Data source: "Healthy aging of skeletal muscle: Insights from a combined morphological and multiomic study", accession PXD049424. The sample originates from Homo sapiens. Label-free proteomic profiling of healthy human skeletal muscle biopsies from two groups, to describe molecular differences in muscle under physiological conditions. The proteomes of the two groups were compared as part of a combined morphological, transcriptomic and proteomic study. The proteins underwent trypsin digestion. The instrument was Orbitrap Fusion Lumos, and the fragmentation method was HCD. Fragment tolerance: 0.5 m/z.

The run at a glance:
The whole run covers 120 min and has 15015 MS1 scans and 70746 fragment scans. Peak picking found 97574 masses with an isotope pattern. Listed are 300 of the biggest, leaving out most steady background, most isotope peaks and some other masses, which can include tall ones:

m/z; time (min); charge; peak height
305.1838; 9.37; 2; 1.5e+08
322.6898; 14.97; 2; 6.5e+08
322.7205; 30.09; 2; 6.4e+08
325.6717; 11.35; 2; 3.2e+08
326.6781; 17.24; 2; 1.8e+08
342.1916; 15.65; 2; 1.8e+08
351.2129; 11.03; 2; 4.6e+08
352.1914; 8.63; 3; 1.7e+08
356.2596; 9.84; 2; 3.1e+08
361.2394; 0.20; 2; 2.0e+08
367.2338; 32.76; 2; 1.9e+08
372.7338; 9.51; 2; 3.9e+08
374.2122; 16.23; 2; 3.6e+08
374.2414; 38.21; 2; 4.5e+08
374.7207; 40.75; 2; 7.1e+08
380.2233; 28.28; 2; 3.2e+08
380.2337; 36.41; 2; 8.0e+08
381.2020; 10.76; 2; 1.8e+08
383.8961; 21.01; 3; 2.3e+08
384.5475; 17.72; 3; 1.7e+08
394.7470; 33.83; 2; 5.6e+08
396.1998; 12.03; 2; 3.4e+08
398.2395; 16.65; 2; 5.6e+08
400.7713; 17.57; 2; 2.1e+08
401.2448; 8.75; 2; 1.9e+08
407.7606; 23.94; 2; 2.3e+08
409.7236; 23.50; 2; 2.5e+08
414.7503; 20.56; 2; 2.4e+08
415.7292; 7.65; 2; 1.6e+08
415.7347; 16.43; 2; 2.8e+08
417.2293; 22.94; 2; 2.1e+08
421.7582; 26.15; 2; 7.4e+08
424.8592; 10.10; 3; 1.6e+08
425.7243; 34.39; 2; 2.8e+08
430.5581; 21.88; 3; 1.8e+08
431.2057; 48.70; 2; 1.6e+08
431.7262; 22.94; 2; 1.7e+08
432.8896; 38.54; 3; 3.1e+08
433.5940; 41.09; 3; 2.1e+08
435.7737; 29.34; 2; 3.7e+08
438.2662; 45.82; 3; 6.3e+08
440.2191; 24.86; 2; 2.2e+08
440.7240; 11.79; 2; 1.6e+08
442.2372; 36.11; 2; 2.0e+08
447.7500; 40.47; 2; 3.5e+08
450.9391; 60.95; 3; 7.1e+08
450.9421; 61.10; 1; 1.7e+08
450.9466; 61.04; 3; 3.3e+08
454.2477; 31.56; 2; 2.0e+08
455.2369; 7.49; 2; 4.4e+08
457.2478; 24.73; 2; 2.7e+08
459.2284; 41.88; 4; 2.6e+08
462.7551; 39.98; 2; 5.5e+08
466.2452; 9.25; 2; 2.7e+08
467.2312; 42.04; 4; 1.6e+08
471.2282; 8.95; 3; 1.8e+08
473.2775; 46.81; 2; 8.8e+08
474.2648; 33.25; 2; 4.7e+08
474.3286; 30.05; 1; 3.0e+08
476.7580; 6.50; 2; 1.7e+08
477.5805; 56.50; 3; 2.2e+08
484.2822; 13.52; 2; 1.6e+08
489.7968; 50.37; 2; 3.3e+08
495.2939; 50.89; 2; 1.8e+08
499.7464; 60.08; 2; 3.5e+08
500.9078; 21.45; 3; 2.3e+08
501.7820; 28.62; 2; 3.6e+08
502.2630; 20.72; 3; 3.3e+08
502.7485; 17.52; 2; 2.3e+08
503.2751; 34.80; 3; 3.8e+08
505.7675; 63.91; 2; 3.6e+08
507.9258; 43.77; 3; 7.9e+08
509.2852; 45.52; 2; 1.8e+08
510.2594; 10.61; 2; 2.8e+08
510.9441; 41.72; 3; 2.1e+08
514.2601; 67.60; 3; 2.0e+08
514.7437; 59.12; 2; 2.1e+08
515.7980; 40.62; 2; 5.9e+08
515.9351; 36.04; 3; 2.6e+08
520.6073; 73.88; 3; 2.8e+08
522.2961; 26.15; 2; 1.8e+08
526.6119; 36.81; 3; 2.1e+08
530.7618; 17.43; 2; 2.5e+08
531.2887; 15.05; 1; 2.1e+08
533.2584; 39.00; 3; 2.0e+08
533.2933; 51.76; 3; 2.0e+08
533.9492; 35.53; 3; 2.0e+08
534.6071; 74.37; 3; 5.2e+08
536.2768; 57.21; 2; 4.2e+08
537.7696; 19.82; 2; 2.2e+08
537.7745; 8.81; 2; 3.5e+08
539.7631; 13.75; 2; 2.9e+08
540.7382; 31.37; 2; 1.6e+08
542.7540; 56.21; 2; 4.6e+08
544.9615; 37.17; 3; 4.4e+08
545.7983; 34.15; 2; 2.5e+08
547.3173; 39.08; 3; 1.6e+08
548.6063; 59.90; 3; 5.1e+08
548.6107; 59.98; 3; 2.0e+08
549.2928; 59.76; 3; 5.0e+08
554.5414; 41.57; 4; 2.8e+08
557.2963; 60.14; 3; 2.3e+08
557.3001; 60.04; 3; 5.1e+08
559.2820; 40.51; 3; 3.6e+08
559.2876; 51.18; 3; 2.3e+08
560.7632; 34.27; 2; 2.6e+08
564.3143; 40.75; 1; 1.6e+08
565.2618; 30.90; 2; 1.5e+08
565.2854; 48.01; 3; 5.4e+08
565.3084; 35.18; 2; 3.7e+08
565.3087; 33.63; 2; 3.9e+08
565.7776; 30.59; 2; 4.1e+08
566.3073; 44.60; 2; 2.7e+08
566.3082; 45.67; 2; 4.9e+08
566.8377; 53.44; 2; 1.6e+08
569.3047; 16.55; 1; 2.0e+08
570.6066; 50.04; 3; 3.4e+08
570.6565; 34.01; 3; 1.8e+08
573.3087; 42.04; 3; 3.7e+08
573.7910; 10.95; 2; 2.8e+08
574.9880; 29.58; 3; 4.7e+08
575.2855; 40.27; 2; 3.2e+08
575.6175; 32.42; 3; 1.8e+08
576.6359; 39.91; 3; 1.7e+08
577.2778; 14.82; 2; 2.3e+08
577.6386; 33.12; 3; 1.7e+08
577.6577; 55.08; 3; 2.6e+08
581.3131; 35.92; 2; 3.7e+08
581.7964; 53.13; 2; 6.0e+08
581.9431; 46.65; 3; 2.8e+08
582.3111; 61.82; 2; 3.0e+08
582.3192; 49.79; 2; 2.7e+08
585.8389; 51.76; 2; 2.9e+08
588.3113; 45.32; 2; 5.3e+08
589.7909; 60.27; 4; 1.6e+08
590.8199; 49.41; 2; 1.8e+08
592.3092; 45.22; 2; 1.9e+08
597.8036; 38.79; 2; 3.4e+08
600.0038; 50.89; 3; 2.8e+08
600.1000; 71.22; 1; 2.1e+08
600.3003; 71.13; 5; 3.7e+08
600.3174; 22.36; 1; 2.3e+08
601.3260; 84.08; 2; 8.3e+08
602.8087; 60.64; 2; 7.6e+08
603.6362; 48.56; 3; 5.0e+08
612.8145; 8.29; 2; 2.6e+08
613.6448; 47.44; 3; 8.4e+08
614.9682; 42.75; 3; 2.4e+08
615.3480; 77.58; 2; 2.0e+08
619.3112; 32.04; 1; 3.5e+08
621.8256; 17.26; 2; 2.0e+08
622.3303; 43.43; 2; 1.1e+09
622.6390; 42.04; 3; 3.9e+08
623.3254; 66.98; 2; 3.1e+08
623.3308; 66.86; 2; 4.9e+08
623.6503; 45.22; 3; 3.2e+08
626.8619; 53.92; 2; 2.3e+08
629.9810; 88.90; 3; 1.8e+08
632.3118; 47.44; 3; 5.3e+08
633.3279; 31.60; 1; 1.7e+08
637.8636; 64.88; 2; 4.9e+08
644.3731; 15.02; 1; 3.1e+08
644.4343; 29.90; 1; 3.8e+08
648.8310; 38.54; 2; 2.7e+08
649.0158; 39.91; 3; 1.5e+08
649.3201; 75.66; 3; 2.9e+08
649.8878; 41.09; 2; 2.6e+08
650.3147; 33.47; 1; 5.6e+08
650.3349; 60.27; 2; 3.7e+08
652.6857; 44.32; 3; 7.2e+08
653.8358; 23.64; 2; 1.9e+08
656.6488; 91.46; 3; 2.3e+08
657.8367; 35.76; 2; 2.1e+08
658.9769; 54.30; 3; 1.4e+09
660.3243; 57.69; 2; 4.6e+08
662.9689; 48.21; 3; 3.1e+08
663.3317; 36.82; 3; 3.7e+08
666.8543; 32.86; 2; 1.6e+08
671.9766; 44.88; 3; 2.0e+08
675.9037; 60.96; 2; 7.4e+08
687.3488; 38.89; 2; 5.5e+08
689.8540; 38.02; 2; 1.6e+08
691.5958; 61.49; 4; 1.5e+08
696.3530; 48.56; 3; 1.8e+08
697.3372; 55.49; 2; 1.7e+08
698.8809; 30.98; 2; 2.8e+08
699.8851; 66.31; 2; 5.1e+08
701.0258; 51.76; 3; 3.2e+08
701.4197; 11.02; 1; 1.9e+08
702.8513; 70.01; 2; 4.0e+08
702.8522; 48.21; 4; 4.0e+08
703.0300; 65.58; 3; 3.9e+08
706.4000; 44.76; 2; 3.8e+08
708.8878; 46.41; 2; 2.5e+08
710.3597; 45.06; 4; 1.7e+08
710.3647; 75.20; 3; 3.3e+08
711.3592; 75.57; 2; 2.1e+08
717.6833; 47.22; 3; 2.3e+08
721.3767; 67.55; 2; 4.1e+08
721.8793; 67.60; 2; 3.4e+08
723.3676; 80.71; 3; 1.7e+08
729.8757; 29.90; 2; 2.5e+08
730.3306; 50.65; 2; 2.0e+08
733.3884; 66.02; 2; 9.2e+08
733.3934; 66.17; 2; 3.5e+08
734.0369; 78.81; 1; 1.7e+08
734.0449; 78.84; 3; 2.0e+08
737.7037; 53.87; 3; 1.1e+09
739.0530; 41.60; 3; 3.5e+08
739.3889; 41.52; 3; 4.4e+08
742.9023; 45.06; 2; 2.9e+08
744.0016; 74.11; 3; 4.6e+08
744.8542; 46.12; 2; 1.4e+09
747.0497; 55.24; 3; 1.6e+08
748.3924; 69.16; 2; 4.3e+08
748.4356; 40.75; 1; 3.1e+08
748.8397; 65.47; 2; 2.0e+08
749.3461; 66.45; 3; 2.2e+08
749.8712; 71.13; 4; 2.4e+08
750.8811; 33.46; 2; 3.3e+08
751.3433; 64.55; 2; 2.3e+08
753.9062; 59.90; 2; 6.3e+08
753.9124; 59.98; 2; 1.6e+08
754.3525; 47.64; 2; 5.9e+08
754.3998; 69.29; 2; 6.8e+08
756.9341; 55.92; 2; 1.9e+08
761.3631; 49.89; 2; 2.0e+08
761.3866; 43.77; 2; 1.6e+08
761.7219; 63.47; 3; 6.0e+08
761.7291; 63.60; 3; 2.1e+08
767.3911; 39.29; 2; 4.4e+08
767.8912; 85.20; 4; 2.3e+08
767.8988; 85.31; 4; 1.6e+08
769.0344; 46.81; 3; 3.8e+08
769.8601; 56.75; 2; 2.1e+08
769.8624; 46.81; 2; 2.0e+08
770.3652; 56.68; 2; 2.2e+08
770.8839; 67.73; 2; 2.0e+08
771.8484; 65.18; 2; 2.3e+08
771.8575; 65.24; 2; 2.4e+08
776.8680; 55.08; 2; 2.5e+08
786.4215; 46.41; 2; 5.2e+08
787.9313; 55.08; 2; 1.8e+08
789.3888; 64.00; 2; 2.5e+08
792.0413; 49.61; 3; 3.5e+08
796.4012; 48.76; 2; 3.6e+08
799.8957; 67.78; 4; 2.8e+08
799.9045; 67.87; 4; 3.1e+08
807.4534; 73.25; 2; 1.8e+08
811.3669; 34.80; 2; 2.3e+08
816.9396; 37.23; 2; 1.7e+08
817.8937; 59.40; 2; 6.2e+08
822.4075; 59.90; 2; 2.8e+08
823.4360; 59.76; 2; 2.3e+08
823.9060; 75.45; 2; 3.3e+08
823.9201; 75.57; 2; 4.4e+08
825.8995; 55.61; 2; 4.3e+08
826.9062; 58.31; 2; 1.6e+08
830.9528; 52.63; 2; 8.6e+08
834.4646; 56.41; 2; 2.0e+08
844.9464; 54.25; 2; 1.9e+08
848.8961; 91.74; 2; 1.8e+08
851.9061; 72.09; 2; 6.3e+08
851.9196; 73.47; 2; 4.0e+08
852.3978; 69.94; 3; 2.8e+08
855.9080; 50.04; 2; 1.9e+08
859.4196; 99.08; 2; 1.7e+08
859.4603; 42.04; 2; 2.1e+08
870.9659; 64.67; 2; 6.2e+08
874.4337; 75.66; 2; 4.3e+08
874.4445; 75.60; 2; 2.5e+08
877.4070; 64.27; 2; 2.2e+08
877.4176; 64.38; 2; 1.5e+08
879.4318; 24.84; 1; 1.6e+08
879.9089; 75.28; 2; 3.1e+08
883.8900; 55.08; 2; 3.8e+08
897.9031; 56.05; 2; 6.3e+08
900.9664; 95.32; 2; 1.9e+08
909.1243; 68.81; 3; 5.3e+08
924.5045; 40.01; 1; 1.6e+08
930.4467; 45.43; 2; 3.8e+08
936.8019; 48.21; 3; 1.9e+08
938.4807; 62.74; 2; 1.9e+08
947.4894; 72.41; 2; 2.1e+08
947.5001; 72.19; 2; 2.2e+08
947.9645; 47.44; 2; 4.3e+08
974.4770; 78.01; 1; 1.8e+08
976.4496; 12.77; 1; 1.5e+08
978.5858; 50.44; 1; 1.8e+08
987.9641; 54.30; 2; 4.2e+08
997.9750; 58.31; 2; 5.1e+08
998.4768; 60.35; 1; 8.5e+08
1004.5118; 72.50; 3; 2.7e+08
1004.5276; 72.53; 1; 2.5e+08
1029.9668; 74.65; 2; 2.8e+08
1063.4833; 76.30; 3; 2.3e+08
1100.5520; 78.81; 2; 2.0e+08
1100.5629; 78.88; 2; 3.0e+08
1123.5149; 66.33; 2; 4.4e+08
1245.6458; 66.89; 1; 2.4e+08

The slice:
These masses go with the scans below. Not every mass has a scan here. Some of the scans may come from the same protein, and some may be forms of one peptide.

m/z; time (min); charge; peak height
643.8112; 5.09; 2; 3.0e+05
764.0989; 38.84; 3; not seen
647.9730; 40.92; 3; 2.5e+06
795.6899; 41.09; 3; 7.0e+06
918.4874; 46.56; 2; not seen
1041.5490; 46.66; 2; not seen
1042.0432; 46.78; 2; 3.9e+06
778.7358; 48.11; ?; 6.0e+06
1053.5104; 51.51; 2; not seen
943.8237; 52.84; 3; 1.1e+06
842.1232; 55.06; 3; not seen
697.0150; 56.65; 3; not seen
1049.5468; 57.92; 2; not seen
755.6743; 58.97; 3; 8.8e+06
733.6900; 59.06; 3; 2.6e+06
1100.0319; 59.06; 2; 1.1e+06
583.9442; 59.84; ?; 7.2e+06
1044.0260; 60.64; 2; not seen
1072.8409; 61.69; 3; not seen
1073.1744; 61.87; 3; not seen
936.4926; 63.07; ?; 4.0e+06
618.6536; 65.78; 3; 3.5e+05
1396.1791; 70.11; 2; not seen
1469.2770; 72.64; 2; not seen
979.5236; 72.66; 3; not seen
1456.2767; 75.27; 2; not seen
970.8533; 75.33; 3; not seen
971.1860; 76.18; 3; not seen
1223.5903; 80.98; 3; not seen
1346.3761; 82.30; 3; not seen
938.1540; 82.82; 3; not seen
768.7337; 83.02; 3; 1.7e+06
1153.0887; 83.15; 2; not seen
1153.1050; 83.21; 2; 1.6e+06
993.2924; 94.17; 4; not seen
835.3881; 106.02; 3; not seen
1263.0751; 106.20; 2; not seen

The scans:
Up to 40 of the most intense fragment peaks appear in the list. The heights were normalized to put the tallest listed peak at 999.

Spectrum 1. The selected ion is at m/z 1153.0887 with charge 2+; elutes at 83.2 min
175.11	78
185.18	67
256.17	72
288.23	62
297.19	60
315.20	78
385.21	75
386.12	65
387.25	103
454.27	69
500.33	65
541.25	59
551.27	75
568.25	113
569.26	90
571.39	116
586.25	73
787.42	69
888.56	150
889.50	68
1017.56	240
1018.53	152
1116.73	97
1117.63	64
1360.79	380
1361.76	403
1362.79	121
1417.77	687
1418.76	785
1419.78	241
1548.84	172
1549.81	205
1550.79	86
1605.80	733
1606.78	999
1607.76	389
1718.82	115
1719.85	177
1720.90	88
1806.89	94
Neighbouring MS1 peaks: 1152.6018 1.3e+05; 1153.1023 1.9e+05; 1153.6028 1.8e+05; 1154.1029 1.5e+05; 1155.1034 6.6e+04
Assignment: unassigned

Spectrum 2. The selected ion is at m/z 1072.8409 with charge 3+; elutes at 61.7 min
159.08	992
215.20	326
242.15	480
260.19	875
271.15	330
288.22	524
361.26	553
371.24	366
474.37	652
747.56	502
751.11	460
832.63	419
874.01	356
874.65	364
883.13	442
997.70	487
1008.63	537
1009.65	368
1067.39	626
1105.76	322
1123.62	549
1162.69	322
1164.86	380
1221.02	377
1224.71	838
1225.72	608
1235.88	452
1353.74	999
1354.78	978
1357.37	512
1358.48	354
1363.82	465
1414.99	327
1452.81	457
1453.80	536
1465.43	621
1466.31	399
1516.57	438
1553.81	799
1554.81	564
Assignment: WTTDGSEIKTDEHYTVETDNFSSVLTIK
Assignment confidence: 99%
Protein: Titin (TTN, Q8WZ42)
Explained peaks:
361.26: y3
474.37: y4
747.56: y7
1008.63: y9
1123.62: y10
1224.71: y11
1353.74: y12
1452.81: y13
1553.81: y14
1221.02: y21²⁺
1357.37: y24²⁺
1414.99: y25²⁺
1465.43: y26²⁺
288.22: b2
751.11: b13²⁺
832.63: b14²⁺
883.13: b15²⁺
1235.88: b21²⁺
242.15: y2-H2O
371.24: b3-H2O
260.19: y2 or a2
159.08: Imm-W
1009.65: y9 13C
1225.72: y11 13C
1354.78: y12 13C
1554.81: y14 13C

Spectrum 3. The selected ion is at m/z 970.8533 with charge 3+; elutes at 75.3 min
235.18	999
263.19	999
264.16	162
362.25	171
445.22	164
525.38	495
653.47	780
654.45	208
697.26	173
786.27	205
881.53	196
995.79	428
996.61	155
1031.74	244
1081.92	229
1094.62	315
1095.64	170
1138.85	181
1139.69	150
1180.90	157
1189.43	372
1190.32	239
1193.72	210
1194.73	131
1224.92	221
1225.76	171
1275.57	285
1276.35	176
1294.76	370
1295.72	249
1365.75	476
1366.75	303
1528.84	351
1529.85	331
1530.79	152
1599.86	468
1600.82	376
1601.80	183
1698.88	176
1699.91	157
Assignment: YVVTATNTAGSFVAYATVNVLDKPGPVR
Assignment confidence: 99%
Protein: Titin (TTN, Q8WZ42)
Explained peaks:
525.38: y5
653.47: y6
881.53: y8
1094.62: y10
1193.72: y11
1294.76: y12
1365.75: y13
1528.84: y14
1599.86: y15
1698.88: y16
995.79: y19²⁺
1081.92: y21²⁺
1138.85: y22²⁺
1189.43: y23²⁺
1224.92: y24²⁺
1275.57: y25²⁺
263.19: b2
362.25: b3
445.22: b4-H2O
235.18: a2
654.45: y6 13C
1095.64: y10 13C
1194.73: y11 13C
1295.72: y12 13C
1366.75: y13 13C
1529.85: y14 13C
1600.82: y15 13C
1699.91: y16 13C

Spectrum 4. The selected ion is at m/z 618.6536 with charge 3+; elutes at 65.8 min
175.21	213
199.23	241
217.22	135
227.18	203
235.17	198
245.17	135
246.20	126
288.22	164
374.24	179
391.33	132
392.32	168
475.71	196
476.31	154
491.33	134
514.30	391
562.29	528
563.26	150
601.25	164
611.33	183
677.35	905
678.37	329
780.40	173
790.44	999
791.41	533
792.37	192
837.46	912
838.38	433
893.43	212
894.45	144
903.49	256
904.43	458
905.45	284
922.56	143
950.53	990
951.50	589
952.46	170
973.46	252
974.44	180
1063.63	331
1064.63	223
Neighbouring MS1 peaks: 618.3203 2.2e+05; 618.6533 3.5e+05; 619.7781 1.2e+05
Assignment: DRLEPPELILDANMAR selected as M+1
Assignment confidence: 40%
Not ruled out: another sequence or form (60%)
Protein: Titin (TTN, Q8WZ42), if the peptide is right
Explained peaks:
175.21: y1
246.20: y2
491.33: y4
562.29: y5
677.35: y6
790.44: y7
903.49: y8
514.30: b4
611.33: b5
837.46: b7
950.53: b8
475.71: b8²⁺
1063.63: b9
563.26: y5 13C
678.37: y6 13C
838.38: b7 13C
951.50: b8 13C
1064.63: b9 13C

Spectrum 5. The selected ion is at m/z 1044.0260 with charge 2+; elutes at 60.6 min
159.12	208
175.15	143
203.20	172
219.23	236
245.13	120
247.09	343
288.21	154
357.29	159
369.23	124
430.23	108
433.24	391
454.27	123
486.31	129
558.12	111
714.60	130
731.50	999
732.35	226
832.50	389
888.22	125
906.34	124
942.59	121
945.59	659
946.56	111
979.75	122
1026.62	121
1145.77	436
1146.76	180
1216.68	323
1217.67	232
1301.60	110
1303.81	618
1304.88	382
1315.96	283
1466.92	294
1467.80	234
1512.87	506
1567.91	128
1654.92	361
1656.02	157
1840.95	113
Assignment: M[Oxidation]VWSTYSATVLTPGTTVTR
Assignment confidence: 99%
Protein: Titin (TTN, Q8WZ42)
Explained peaks:
175.15: y1
731.50: y7
832.50: y8
945.59: y9
1145.77: y11
1216.68: y12
1303.81: y13
1466.92: y14
1567.91: y15
1654.92: y16
1840.95: y17
247.09: b2
433.24: b3
942.59: b8
357.29: y3-H2O
1026.62: y10-H2O
219.23: a2
159.12: Imm-W
732.35: y7 13C
946.56: y9 13C
1146.76: y11 13C
1217.67: y12 13C
1304.88: y13 13C
1467.80: y14 13C
1656.02: y16 13C

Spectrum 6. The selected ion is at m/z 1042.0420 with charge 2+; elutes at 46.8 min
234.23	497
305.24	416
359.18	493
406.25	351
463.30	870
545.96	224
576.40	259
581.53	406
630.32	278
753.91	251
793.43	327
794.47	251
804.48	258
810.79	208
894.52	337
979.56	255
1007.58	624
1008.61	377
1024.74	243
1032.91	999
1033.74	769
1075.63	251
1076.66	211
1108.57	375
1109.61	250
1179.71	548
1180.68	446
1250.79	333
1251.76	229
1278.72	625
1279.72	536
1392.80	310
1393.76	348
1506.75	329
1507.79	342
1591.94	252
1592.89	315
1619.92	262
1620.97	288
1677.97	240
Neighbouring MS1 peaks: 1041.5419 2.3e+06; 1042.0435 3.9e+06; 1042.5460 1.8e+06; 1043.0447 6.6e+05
Assignment: RSDTGLYTITAVNNLGTASK selected as M+1
Assignment confidence: 80%
Not ruled out: another sequence or form (20%)
Protein: Titin (TTN, Q8WZ42), if the peptide is right
Explained peaks:
234.23: y2
305.24: y3
406.25: y4
463.30: y5
576.40: y6
804.48: y8
1075.63: y11
359.18: b3
630.32: b6
793.43: b7
894.52: b8
1007.58: b9
1108.57: b10
1179.71: b11
1278.72: b12
1392.80: b13
1506.75: b14
753.91: b14²⁺
1619.92: b15
810.79: b15²⁺
545.96: b10-H2O²⁺
979.56: a9
1591.94: a15
1032.91: p-H2O²⁺
1008.61: b9 13C
1076.66: y11 13C
1109.61: b10 13C
1180.68: b11 13C
1279.72: b12 13C
1507.79: b14 13C
1620.97: b15 13C

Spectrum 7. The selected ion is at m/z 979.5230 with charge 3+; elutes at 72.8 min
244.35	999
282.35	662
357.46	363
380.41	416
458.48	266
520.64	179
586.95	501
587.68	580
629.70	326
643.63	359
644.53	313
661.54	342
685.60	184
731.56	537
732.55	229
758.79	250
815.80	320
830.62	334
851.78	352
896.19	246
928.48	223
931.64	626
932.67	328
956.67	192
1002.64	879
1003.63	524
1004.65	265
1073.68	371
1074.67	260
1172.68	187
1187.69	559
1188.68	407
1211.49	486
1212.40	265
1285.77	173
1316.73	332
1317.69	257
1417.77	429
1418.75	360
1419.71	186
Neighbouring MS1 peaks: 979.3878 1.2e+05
Assignment: FSPPSPPGKPVVTDITENAATVSWTLPK
Assignment confidence: 90%
Protein: Titin (TTN, Q8WZ42)
Explained peaks:
244.35: y2
357.46: y3
458.48: y4
644.53: y5
731.56: y6
830.62: y7
931.64: y8
1002.64: y9
1073.68: y10
1187.69: y11
1316.73: y12
1417.77: y13
1211.49: y23²⁺
1172.68: b12-H2O
732.55: y6 13C
1188.68: y11 13C
1317.69: y12 13C
1418.75: y13 13C

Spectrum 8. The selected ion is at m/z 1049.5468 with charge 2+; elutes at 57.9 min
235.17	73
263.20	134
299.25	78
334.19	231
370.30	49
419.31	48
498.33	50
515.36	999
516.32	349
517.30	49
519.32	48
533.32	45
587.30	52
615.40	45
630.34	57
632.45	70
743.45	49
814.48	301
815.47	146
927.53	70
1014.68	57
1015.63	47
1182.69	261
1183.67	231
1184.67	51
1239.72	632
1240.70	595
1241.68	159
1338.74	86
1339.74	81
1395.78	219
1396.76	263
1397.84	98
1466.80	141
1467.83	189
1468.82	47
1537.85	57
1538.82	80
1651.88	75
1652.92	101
Assignment: VYAINAAGVGPASLPSDPATAR
Assignment confidence: 99%
Protein: Titin (TTN, Q8WZ42)
Explained peaks:
515.36: y5
630.34: y6
814.48: y8
927.53: y9
1014.68: y10
1182.69: y12
1239.72: y13
1338.74: y14
1395.78: y15
1466.80: y16
1537.85: y17
1651.88: y18
263.20: b2
334.19: b3
632.45: b6
1468.82: b16
498.33: y5-NH3
615.40: b6-NH3
743.45: b8-NH3
235.17: a2
419.31: a4
533.32: a5
1652.92: a18
516.32: y5 13C
815.47: y8 13C
1015.63: y10 13C
1183.67: y12 13C
1240.70: y13 13C
1339.74: y14 13C

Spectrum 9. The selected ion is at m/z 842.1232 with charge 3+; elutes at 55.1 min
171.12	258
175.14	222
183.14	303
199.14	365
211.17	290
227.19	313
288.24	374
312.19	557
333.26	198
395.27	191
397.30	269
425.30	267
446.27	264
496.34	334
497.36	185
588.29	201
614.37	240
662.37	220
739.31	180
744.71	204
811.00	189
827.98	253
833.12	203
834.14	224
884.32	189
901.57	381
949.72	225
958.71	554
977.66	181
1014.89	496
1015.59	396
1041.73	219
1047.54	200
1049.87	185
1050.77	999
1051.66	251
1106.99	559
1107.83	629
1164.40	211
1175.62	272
Assignment: TPILAINPIDRPGEPEN[Deamidated]LHIADK
Assignment confidence: 80%
Not ruled out: another sequence or form (20%)
Protein: Titin (TTN, Q8WZ42), if the peptide is right
Explained peaks:
333.26: y3
446.27: y4
739.31: y13²⁺
901.57: y16²⁺
958.71: y17²⁺
1014.89: y18²⁺
1050.77: y19²⁺
1106.99: y20²⁺
199.14: b2
312.19: b3
425.30: b4
496.34: b5
744.71: b14²⁺
949.72: y17-H2O²⁺
1041.73: y19-H2O²⁺
171.12: a2
397.30: a4

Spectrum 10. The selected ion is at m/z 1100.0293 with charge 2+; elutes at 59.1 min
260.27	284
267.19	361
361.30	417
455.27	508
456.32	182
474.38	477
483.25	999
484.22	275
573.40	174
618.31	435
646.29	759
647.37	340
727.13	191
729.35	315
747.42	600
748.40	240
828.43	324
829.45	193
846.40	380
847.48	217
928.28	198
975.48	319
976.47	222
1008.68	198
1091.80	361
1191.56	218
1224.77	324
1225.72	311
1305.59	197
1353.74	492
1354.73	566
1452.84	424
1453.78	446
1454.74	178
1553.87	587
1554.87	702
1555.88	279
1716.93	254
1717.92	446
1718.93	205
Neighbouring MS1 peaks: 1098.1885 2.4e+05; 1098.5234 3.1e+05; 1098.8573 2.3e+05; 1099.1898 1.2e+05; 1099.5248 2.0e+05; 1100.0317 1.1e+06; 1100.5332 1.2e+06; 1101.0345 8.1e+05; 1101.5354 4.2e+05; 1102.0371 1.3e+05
Compared with scan 2, the neutral mass is about 1017.46 Da lighter. Recurring here: that scan's y3, y4, y9, y11, y12, y13 and y14.
Assignment: TDEHYTVETDNFSSVLTIK
Assignment confidence: 99%
Protein: Titin (TTN, Q8WZ42)
Explained peaks:
260.27: y2
361.30: y3
474.38: y4
573.40: y5
1008.68: y9
1224.77: y11
1353.74: y12
1452.84: y13
1553.87: y14
1716.93: y15
483.25: b4
646.29: b5
846.40: b7
975.48: b8
1191.56: b10
1305.59: b11
729.35: b6-H2O
828.43: b7-H2O
455.27: a4
618.31: a5
727.13: y13²⁺ or b12²⁺
747.42: y7 or b6
484.22: b4 13C
647.37: b5 13C
829.45: b7-H2O 13C
847.48: b7 13C
976.47: b8 13C
1225.72: y11 13C
1453.78: y13 13C
1554.87: y14 13C

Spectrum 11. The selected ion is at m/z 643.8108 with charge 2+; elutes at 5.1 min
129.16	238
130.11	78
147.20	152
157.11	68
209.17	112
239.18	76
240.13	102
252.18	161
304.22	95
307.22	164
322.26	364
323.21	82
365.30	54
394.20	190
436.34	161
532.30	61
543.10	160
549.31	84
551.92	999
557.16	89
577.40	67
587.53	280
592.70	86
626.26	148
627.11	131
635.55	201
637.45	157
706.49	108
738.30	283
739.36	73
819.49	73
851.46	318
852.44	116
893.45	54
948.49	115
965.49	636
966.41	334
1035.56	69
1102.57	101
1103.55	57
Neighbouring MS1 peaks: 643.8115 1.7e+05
Assignment: LAHNLTNESC[Carbamidomethyl]K
Assignment confidence: 99%
Protein: Titin (TTN, Q8WZ42)
Explained peaks:
147.20: y1
307.22: y2
394.20: y3
637.45: y5
738.30: y6
851.46: y7
965.49: y8
1102.57: y9
551.92: y9²⁺
587.53: y10²⁺
322.26: b3
436.34: b4
549.31: b5
893.45: b8
129.16: y1-H2O
948.49: y8-NH3
304.22: b3-H2O
532.30: b5-NH3
157.11: a2
739.36: y6 13C
852.44: y7 13C
966.41: y8 13C
1103.55: y9 13C

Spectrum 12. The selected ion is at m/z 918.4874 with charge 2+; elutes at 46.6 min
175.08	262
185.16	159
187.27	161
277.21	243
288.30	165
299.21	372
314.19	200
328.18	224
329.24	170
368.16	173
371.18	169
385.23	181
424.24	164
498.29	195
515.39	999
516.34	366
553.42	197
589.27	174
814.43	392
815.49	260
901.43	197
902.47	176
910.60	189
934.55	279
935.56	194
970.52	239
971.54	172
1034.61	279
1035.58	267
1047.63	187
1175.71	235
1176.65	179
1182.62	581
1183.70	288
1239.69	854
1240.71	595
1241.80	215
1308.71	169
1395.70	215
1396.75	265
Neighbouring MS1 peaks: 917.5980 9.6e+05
Against scan 8, the neutral mass is about 262.12 Da lighter. Shared peaks include that scan's y5, y8, y12, y13 and y15.
Assignment: AINAAGVGPASLPSDPATAR
Assignment confidence: 90%
Protein: Titin (TTN, Q8WZ42)
Explained peaks:
175.08: y1
515.39: y5
814.43: y8
1182.62: y12
1239.69: y13
1395.70: y15
185.16: b2
299.21: b3
498.29: b6
424.24: b5-NH3
516.34: y5 13C
815.49: y8 13C
1183.70: y12 13C
1240.71: y13 13C

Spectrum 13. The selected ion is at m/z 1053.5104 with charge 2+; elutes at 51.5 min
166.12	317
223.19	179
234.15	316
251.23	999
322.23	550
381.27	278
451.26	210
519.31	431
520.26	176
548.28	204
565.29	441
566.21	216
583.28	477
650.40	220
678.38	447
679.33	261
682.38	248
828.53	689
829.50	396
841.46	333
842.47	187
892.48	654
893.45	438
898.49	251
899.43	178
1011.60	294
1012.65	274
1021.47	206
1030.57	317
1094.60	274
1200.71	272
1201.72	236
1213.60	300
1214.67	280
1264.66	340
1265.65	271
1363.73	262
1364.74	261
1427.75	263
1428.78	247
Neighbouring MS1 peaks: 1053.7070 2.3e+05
Assignment: IHAENLYGISDPLVSDSM[Oxidation]K selected as M+1
Assignment confidence: 60%
Not ruled out: IHAEN[Deamidated]LYGISDPLVSDSM[Oxidation]K (20%); another sequence or form (20%)
Protein: Titin (TTN, Q8WZ42)
Explained peaks (best match):
381.27: y3
583.28: y5
682.38: y6
892.48: y8
1094.60: y10
1264.66: y12
1427.75: y13
251.23: b2
322.23: b3
451.26: b4
565.29: b5
678.38: b6
841.46: b7
898.49: b8
1011.60: b9
1213.60: b11
548.28: b5-NH3
223.19: a2
650.40: a6
679.33: b6 13C
842.47: b7 13C
893.45: y8 13C
899.43: b8 13C
1214.67: b11 13C
1265.65: y12 13C
1428.78: y13 13C

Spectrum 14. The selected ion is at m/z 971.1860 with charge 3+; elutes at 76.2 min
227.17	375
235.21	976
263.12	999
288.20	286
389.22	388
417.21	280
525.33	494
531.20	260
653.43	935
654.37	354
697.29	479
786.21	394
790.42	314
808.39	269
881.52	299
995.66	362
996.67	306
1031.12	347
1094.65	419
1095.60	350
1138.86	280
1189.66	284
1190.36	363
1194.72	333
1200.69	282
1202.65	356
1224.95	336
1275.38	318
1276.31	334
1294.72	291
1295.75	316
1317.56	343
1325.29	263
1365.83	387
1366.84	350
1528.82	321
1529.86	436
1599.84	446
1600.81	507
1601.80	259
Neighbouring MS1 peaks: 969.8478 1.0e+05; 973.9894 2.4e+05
Assignment: YVVTATNTAGSFVAYATVNVLDKPGPVR selected as M+1
Assignment confidence: 65%
Not ruled out: YVVTATN[Deamidated]TAGSFVAYATVNVLDKPGPVR (10%); YVVTATNTAGSFVAYATVN[Deamidated]VLDKPGPVR (10%)
Protein: Titin (TTN, Q8WZ42)
Explained peaks (best match):
525.33: y5
653.43: y6
881.52: y8
1094.65: y10
1294.72: y12
1365.83: y13
1528.82: y14
1599.84: y15
995.66: y19²⁺
1031.12: y20²⁺
1138.86: y22²⁺
1224.95: y24²⁺
1275.38: y25²⁺
263.12: b2
235.21: a2
654.37: y6 13C
1095.60: y10 13C
1366.84: y13 13C
1600.81: y15 13C

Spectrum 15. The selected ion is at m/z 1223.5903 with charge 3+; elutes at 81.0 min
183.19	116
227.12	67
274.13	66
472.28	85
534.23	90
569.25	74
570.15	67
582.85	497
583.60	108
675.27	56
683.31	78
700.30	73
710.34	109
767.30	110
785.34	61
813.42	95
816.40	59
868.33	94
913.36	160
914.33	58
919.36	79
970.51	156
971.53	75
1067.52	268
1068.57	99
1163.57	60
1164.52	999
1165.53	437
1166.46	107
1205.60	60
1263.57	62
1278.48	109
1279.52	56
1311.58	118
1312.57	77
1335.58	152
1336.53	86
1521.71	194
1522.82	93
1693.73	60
Assignment: AMAINAAGIGPPSEPSDPEVAGDPIFPPGPPSC[Carbamidomethyl]PEVK
Assignment confidence: 90%
Protein: Titin (TTN, Q8WZ42)
Explained peaks:
472.28: y4
816.40: y7
913.36: y8
970.51: y9
1067.52: y10
534.23: y10²⁺
1164.52: y11
582.85: y11²⁺
1311.58: y12
1521.71: y14
1693.73: y16
274.13: b3
700.30: b8
813.42: b9
683.31: b8-NH3
1263.57: b14-NH3
785.34: a9
914.33: y8 13C
971.53: y9 13C
1068.57: y10 13C
1165.53: y11 13C
1312.57: y12 13C
1522.82: y14 13C

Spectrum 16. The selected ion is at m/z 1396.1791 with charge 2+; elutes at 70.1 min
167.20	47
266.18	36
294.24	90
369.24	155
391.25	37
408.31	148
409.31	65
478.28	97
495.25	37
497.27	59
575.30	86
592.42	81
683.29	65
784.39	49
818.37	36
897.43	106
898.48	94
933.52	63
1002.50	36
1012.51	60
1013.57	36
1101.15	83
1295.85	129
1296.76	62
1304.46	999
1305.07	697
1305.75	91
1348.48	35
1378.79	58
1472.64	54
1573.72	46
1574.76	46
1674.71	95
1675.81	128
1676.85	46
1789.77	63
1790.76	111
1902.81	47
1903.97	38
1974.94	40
Assignment: PSPPVNPEAIDTTC[Carbamidomethyl]NSVDLTWQPPR
Assignment confidence: 99%
Protein: Titin (TTN, Q8WZ42)
Explained peaks:
369.24: y3
497.27: y4
683.29: y5
784.39: y6
897.43: y7
1012.51: y8
1472.64: y12
1573.72: y13
1674.71: y14
1789.77: y15
1902.81: y16
1304.46: y23²⁺
478.28: b5
592.42: b6
818.37: b8
1002.50: b10
167.20: b2-H2O
575.30: b6-NH3
1013.57: y8 13C
1574.76: y13 13C
1903.97: y16 13C

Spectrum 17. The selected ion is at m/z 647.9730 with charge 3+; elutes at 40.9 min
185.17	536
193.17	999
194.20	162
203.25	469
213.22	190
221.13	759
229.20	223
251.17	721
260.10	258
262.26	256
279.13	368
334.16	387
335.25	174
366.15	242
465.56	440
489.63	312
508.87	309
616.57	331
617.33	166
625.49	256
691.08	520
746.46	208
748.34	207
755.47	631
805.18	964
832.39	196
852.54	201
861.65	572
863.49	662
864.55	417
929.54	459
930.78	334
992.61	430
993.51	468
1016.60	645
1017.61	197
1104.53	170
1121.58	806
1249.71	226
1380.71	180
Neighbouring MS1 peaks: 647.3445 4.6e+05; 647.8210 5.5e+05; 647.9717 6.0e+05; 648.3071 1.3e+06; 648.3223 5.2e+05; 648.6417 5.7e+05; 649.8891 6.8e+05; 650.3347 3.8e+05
Assignment: GYIVEMQEEGTTDWKR
Assignment confidence: 99%
Protein: Titin (TTN, Q8WZ42)
Explained peaks:
863.49: y7
992.61: y8
1121.58: y9
1249.71: y10
625.49: y10²⁺
1380.71: y11
691.08: y11²⁺
755.47: y12²⁺
805.18: y13²⁺
861.65: y14²⁺
221.13: b2
334.16: b3
1104.53: y9-NH3
746.46: y12-H2O²⁺
852.54: y14-H2O²⁺
193.17: a2
864.55: y7 13C

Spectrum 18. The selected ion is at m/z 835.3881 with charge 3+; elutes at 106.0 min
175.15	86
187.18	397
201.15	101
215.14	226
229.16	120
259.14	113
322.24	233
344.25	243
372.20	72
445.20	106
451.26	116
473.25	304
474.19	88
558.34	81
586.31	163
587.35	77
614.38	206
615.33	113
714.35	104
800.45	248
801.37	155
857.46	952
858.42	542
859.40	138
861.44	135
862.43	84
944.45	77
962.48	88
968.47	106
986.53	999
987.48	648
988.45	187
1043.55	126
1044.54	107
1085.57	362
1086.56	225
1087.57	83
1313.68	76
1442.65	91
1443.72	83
Assignment: DVEELQFTVEDLVEGGEYEFR selected as M+1
Assignment confidence: 90%
Protein: Titin (TTN, Q8WZ42)
Explained peaks:
175.15: y1
322.24: y2
451.26: y3
614.38: y4
372.20: y5²⁺
800.45: y6
857.46: y7
986.53: y8
1085.57: y9
1313.68: y11
1442.65: y12
215.14: b2
344.25: b3
473.25: b4
586.31: b5
714.35: b6
861.44: b7
962.48: b8
968.47: y8-H2O
944.45: b8-H2O
1043.55: b9-H2O
187.18: a2
445.20: a4
558.34: a5
474.19: b4 13C
587.35: b5 13C
801.37: y6 13C
858.42: y7 13C
862.43: b7 13C
987.48: y8 13C
1086.56: y9 13C
1443.72: y12 13C

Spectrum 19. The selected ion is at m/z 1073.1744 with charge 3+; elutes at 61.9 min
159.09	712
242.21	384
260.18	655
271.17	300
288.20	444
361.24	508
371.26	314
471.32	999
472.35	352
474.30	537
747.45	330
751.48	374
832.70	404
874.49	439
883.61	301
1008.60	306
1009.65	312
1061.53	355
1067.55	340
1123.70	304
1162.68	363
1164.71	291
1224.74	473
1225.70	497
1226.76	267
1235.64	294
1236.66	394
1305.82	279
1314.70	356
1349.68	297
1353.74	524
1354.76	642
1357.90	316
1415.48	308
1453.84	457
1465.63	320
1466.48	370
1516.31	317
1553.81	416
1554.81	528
Assignment: unassigned

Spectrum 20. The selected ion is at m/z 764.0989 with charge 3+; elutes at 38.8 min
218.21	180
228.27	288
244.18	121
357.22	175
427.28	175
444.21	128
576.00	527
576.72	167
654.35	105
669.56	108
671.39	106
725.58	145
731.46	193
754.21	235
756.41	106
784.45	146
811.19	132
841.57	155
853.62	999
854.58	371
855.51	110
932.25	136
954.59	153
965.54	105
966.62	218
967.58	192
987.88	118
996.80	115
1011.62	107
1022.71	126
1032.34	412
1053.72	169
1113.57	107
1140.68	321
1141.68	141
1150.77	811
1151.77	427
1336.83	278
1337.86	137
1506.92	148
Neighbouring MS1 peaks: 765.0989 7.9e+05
Assignment: VKAENEIGIGEPSLPSRPVVAK
Assignment confidence: 99%
Protein: Titin (TTN, Q8WZ42)
Explained peaks:
218.21: y2
669.56: y6
853.62: y8
966.62: y9
1053.72: y10
1150.77: y11
576.00: y11²⁺
1336.83: y13
725.58: y14²⁺
1506.92: y15
754.21: y15²⁺
932.25: y18²⁺
996.80: y19²⁺
1032.34: y20²⁺
731.46: y21³⁺
228.27: b2
671.39: b6
784.45: b7
841.57: b8
954.59: b9
1011.62: b10
1140.68: b11
427.28: y8²⁺ or y12³⁺
654.35: b6-NH3 or b13-NH3²⁺
756.41: y7 or a7
987.88: b19²⁺ or y19-H2O²⁺
854.58: y8 13C
1141.68: b11 13C
1151.77: y11 13C
1337.86: y13 13C

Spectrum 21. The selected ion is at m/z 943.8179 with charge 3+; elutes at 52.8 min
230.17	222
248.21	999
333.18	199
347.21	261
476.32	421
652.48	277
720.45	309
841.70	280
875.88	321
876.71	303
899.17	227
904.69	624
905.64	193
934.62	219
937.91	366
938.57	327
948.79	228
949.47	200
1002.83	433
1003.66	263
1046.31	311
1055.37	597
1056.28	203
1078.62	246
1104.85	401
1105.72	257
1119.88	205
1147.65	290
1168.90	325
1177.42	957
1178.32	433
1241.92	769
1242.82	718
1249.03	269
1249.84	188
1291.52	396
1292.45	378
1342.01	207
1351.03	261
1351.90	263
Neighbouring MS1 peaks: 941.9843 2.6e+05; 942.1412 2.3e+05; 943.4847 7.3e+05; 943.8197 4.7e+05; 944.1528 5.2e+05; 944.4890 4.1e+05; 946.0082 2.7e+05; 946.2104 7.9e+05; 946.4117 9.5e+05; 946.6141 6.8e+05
Assignment: KGFC[Carbamidomethyl]QVNVVDRPGPPVGPVSFDEVTK selected as M+1
Assignment confidence: 60%
Not ruled out: KGFC[Carbamidomethyl]QVN[Deamidated]VVDRPGPPVGPVSFDEVTK (20%); another sequence or form (20%)
Protein: Titin (TTN, Q8WZ42), if the peptide is right
Explained peaks (best match):
248.21: y2
347.21: y3
476.32: y4
1078.62: y10
841.70: y16²⁺
899.17: y17²⁺
948.79: y18²⁺
1055.37: y20²⁺
1104.85: y21²⁺
1168.90: y22²⁺
1249.03: y23²⁺
1351.03: y25²⁺
333.18: b3
720.45: b6
1147.65: b10
652.48: b11²⁺
875.88: b16²⁺
904.69: b17²⁺
1002.83: b19²⁺
1046.31: b20²⁺
1119.88: b21²⁺
1241.92: b23²⁺
1291.52: b24²⁺
230.17: y2-H2O
1177.42: b22²⁺ or y11
1342.01: b25²⁺ or y25-H2O²⁺
937.91: p-H2O³⁺

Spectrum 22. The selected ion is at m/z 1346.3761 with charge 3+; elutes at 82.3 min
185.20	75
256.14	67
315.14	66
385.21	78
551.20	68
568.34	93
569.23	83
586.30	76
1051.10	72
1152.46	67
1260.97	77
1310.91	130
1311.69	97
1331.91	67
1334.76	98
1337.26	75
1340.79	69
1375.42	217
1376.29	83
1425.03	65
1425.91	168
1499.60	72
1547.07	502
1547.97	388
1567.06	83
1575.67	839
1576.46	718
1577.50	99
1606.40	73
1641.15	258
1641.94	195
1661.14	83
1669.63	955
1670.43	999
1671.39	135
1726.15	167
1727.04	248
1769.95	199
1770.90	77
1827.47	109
Assignment: IAAENSIGMGPFVETSEALVIREPITVPERPEDLEVK selected as M+1
Assignment confidence: 90%
Protein: Titin (TTN, Q8WZ42)
Explained peaks:
1152.46: y20²⁺
1375.42: y24²⁺
1425.03: y25²⁺
1547.07: y27²⁺
1575.67: y28²⁺
1641.15: y29²⁺
1669.63: y30²⁺
1726.15: y31²⁺
185.20: b2
256.14: b3
385.21: b4
586.30: b6
1051.10: y18-H2O²⁺
568.34: b6-H2O
1499.60: b15-H2O
1310.91: y23²⁺ or y11

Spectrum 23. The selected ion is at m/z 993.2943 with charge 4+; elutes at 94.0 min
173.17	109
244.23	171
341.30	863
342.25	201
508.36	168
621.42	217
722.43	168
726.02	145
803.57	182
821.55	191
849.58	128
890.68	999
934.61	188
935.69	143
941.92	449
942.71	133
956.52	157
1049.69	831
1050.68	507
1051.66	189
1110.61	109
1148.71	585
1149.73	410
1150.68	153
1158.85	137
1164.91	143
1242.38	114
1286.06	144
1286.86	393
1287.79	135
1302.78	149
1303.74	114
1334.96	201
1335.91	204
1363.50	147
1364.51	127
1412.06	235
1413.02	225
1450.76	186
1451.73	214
Assignment: TVAVHLTVLDVPGPPTGPINILDVTPEHMTISWQPPK
Assignment confidence: 90%
Protein: Titin (TTN, Q8WZ42)
Explained peaks:
244.23: y2
341.30: y3
956.52: y8
1450.76: y12
726.02: y12²⁺
1158.85: y20²⁺
1286.06: y23²⁺
1334.96: y24²⁺
1363.50: y25²⁺
1412.06: y26²⁺
941.92: y26³⁺
508.36: b5
621.42: b6
722.43: b7
821.55: b8
934.61: b9
1049.69: b10
1148.71: b11
1302.78: b13
803.57: b8-H2O
173.17: a2
935.69: b9 13C
1050.68: b10 13C
1149.73: b11 13C
1303.74: b13 13C

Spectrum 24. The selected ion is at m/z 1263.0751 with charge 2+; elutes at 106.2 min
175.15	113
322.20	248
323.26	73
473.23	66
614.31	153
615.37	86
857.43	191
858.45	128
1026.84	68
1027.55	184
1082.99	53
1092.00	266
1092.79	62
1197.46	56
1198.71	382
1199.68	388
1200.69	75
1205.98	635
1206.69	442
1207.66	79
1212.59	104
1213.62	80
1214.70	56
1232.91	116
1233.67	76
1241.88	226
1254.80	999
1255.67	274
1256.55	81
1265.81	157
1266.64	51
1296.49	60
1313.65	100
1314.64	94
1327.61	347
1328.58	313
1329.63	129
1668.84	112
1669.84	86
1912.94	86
Assignment: unknown

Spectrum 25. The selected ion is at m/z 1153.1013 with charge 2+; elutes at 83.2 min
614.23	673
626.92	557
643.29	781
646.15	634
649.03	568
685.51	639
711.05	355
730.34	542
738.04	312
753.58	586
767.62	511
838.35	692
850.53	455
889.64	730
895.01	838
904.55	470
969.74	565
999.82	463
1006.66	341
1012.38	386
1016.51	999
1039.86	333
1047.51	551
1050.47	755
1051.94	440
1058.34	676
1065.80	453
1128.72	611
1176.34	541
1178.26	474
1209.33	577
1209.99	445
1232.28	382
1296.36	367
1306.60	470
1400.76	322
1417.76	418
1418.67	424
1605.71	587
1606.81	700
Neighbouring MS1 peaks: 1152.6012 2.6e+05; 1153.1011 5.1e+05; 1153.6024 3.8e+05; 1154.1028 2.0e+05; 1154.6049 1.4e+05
Assignment: no peptide assigned

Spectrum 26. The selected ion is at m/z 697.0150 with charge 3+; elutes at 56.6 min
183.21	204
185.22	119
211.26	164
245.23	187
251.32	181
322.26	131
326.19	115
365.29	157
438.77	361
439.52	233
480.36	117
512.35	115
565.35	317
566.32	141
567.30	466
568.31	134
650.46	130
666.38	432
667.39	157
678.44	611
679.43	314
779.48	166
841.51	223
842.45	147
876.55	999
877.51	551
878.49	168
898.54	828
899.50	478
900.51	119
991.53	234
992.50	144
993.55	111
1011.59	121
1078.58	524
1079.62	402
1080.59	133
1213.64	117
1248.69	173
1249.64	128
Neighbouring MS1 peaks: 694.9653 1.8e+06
Assignment: IHAENLYGISDPLVSDSMK
Assignment confidence: 99%
Protein: Titin (TTN, Q8WZ42)
Explained peaks:
365.29: y3
183.21: y3²⁺
480.36: y4
567.30: y5
666.38: y6
779.48: y7
876.55: y8
438.77: y8²⁺
991.53: y9
1078.58: y10
1248.69: y12
251.32: b2
322.26: b3
565.35: b5
678.44: b6
841.51: b7
898.54: b8
1011.59: b9
1213.64: b11
650.46: a6
566.32: b5 13C
568.31: y5 13C
667.39: y6 13C
679.43: b6 13C
842.45: b7 13C
877.51: y8 13C
899.50: b8 13C
992.50: y9 13C
1079.62: y10 13C
1249.64: y12 13C

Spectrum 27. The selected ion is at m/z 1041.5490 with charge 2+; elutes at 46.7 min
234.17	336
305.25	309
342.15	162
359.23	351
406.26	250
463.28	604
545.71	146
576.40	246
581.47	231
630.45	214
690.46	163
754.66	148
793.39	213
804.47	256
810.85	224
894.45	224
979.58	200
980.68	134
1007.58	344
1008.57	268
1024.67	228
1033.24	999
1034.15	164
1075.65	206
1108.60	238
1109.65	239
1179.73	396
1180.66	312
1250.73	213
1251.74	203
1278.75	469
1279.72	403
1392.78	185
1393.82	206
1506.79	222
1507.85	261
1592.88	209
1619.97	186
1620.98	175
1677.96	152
Assignment: RSDTGLYTITAVNNLGTASK
Assignment confidence: 99%
Protein: Titin (TTN, Q8WZ42)
Explained peaks:
234.17: y2
305.25: y3
406.26: y4
463.28: y5
576.40: y6
690.46: y7
804.47: y8
1075.65: y11
359.23: b3
630.45: b6
793.39: b7
894.45: b8
1007.58: b9
1108.60: b10
1179.73: b11
1278.75: b12
1392.78: b13
1506.79: b14
1619.97: b15
342.15: b3-NH3
979.58: a9
1250.73: a12
1008.57: b9 13C
1180.66: b11 13C
1279.72: b12 13C
1507.85: b14 13C
1620.98: b15 13C

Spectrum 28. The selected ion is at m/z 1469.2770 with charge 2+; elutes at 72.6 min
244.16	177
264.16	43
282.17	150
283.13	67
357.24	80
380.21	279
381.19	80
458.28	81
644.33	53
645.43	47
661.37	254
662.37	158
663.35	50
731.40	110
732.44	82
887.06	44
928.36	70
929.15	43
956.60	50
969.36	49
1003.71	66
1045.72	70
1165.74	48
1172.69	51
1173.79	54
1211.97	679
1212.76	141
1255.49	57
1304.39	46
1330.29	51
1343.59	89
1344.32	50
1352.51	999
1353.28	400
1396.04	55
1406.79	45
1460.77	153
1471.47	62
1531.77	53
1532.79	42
Assignment: FSPPSPPGKPVVTDITENAATVSWTLPK selected as M+1
Assignment confidence: 60%
Not ruled out: FSPPSPPGKPVVTDITEN[Deamidated]AATVSWTLPK (30%)
Protein: Titin (TTN, Q8WZ42)
Explained peaks (best match):
244.16: y2
357.24: y3
458.28: y4
644.33: y5
731.40: y6
1406.79: b14
1003.71: b20²⁺
1172.69: b12-H2O
1173.79: b12-NH3

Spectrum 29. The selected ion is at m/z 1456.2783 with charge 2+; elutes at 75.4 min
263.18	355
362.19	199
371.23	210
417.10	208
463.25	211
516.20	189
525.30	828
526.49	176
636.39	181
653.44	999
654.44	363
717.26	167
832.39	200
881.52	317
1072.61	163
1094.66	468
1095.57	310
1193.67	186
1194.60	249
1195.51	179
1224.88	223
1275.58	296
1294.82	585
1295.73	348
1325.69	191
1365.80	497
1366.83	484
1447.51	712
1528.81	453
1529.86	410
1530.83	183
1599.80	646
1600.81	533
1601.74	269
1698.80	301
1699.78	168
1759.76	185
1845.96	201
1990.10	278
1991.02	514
Assignment: YVVTATNTAGSFVAYATVNVLDKPGPVR selected as M+1
Assignment confidence: 98%
Protein: Titin (TTN, Q8WZ42)
Explained peaks:
371.23: y3
525.30: y5
653.44: y6
881.52: y8
1094.66: y10
1193.67: y11
1294.82: y12
1365.80: y13
1528.81: y14
1599.80: y15
1698.80: y16
1845.96: y17
1990.10: y19
1224.88: y24²⁺
1275.58: y25²⁺
263.18: b2
362.19: b3
463.25: b4
636.39: y6-NH3
1072.61: y21-H2O²⁺
516.20: b5-H2O
832.39: b8-H2O
1194.60: b12-H2O
526.49: y5 13C
654.44: y6 13C
1095.57: y10 13C
1295.73: y12 13C
1366.83: y13 13C
1529.86: y14 13C
1600.81: y15 13C

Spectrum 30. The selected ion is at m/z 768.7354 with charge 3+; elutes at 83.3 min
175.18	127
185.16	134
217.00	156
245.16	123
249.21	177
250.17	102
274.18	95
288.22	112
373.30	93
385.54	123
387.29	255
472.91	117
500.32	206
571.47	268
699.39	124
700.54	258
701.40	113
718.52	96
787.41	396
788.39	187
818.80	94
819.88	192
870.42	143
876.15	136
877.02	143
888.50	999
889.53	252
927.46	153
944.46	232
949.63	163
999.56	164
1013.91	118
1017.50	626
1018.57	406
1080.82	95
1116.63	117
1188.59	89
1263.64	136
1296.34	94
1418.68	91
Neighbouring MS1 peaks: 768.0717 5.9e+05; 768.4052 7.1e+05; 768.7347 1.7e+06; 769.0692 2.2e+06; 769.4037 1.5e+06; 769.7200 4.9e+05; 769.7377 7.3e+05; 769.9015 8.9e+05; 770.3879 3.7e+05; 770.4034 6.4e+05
Assignment: IAAENSIGMGPFVETSEALVIR
Assignment confidence: 99%
Protein: Titin (TTN, Q8WZ42)
Explained peaks:
175.18: y1
288.22: y2
387.29: y3
500.32: y4
571.47: y5
787.41: y7
888.50: y8
1017.50: y9
1116.63: y10
1263.64: y11
185.16: b2
699.39: b7
944.46: b10
472.91: b10²⁺
1188.59: b12
999.56: y9-H2O
927.46: b10-NH3
870.42: b9-NH3 or y8-H2O
788.39: y7 13C
889.53: y8 13C
1018.57: y9 13C

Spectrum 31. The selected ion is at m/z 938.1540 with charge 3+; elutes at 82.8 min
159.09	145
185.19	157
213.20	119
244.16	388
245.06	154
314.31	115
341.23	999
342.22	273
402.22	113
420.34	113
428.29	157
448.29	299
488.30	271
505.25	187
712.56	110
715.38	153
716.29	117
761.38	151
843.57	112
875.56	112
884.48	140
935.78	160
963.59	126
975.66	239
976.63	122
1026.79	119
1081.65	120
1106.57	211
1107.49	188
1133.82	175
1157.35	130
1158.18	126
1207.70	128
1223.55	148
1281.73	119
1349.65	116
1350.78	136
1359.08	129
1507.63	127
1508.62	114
Assignment: PGPPVGPIKFESVSADQMTLSWFPPK
Assignment confidence: 90%
Protein: Titin (TTN, Q8WZ42)
Explained peaks:
244.16: y2
341.23: y3
488.30: y4
761.38: y6
975.66: y8
1106.57: y9
1349.65: y11
1507.63: y13
448.29: b5
505.25: b6
715.38: b8
843.57: b9
1026.79: b20²⁺
159.09: Imm-W
976.63: y8 13C
1508.62: y13 13C

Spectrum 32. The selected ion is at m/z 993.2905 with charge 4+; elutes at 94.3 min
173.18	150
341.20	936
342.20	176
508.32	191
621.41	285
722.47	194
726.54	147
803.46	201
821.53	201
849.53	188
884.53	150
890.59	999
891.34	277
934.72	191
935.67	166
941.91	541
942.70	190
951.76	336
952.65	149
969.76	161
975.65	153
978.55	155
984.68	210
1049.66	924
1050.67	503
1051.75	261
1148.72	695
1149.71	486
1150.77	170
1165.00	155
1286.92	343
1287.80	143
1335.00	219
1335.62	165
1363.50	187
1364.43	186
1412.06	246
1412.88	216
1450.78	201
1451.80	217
The same precursor as scan 23 and at about the same time. The peaks in common include scan 23's b10, b11, y3, y12, y24²⁺, y25²⁺, y26²⁺ and y26³⁺.
Assignment: TVAVHLTVLDVPGPPTGPINILDVTPEHMTISWQPPK
Assignment confidence: 90%
Protein: Titin (TTN, Q8WZ42)
Explained peaks:
341.20: y3
1450.78: y12
1335.00: y24²⁺
890.59: y24³⁺
1363.50: y25²⁺
1412.06: y26²⁺
941.91: y26³⁺
508.32: b5
621.41: b6
722.47: b7
821.53: b8
934.72: b9
1049.66: b10
1148.72: b11
1335.62: y11-H2O
803.46: b8-H2O
173.18: a2
1050.67: b10 13C
1149.71: b11 13C
1451.80: y12 13C

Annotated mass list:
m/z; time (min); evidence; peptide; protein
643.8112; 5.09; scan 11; LAHNLTNESC[Carbamidomethyl]K; TTN
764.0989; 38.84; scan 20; VKAENEIGIGEPSLPSRPVVAK; TTN
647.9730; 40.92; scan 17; GYIVEMQEEGTTDWKR; TTN
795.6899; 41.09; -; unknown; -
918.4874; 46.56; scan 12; AINAAGVGPASLPSDPATAR; TTN
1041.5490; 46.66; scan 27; RSDTGLYTITAVNNLGTASK; TTN
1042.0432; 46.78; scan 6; RSDTGLYTITAVNNLGTASK selected as M+1 (uncertain); TTN, if the peptide is right
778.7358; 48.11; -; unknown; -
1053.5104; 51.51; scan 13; IHAENLYGISDPLVSDSM[Oxidation]K selected as M+1 (uncertain); TTN
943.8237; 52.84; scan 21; KGFC[Carbamidomethyl]QVNVVDRPGPPVGPVSFDEVTK selected as M+1 (uncertain); TTN, if the peptide is right
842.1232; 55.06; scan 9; TPILAINPIDRPGEPEN[Deamidated]LHIADK (uncertain); TTN, if the peptide is right
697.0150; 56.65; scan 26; IHAENLYGISDPLVSDSMK; TTN
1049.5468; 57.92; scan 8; VYAINAAGVGPASLPSDPATAR; TTN
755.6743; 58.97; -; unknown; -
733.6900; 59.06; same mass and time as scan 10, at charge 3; TDEHYTVETDNFSSVLTIK; TTN
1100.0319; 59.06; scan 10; TDEHYTVETDNFSSVLTIK; TTN
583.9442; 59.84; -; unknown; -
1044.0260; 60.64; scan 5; M[Oxidation]VWSTYSATVLTPGTTVTR; TTN
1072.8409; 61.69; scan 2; WTTDGSEIKTDEHYTVETDNFSSVLTIK; TTN
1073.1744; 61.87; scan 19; unknown; -
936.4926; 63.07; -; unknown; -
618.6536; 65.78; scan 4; DRLEPPELILDANMAR selected as M+1 (only a guess); TTN, if the peptide is right
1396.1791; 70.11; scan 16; PSPPVNPEAIDTTC[Carbamidomethyl]NSVDLTWQPPR; TTN
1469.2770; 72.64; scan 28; FSPPSPPGKPVVTDITENAATVSWTLPK selected as M+1 (uncertain); TTN
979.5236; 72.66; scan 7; FSPPSPPGKPVVTDITENAATVSWTLPK; TTN
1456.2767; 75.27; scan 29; YVVTATNTAGSFVAYATVNVLDKPGPVR selected as M+1; TTN
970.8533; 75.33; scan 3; YVVTATNTAGSFVAYATVNVLDKPGPVR; TTN
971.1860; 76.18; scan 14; YVVTATNTAGSFVAYATVNVLDKPGPVR selected as M+1 (modification uncertain); TTN
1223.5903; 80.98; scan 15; AMAINAAGIGPPSEPSDPEVAGDPIFPPGPPSC[Carbamidomethyl]PEVK; TTN
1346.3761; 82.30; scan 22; IAAENSIGMGPFVETSEALVIREPITVPERPEDLEVK selected as M+1; TTN
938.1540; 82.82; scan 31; PGPPVGPIKFESVSADQMTLSWFPPK; TTN
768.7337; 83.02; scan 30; IAAENSIGMGPFVETSEALVIR; TTN
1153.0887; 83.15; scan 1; unknown; -
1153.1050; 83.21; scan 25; unknown; -
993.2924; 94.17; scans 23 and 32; TVAVHLTVLDVPGPPTGPINILDVTPEHMTISWQPPK; TTN
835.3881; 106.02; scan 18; DVEELQFTVEDLVEGGEYEFR selected as M+1; TTN
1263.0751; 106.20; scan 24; unknown; -

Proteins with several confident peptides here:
- Scans 2, 3, 5, 7, 8, 10, 11, 12, 13, 14, 15, 16, 17, 18, 20, 22, 23, 26, 27, 28, 29, 30, 31 and 32: 19 peptides of Titin (TTN, Q8WZ42). These scans cover residues 16605-16641, 16665-16680, 16997-17017, 17115-17134, 17144-17169, 17322-17343, 17551-17561, 17617-17653, 17913-17931, 18040-18064, 18471-18498, 18520-18556, 18628-18655, 19201-19228, 19268-19286 and 19397-19418 of its 34350 residues. Scans 4, 6, 9 and 21 may belong here too.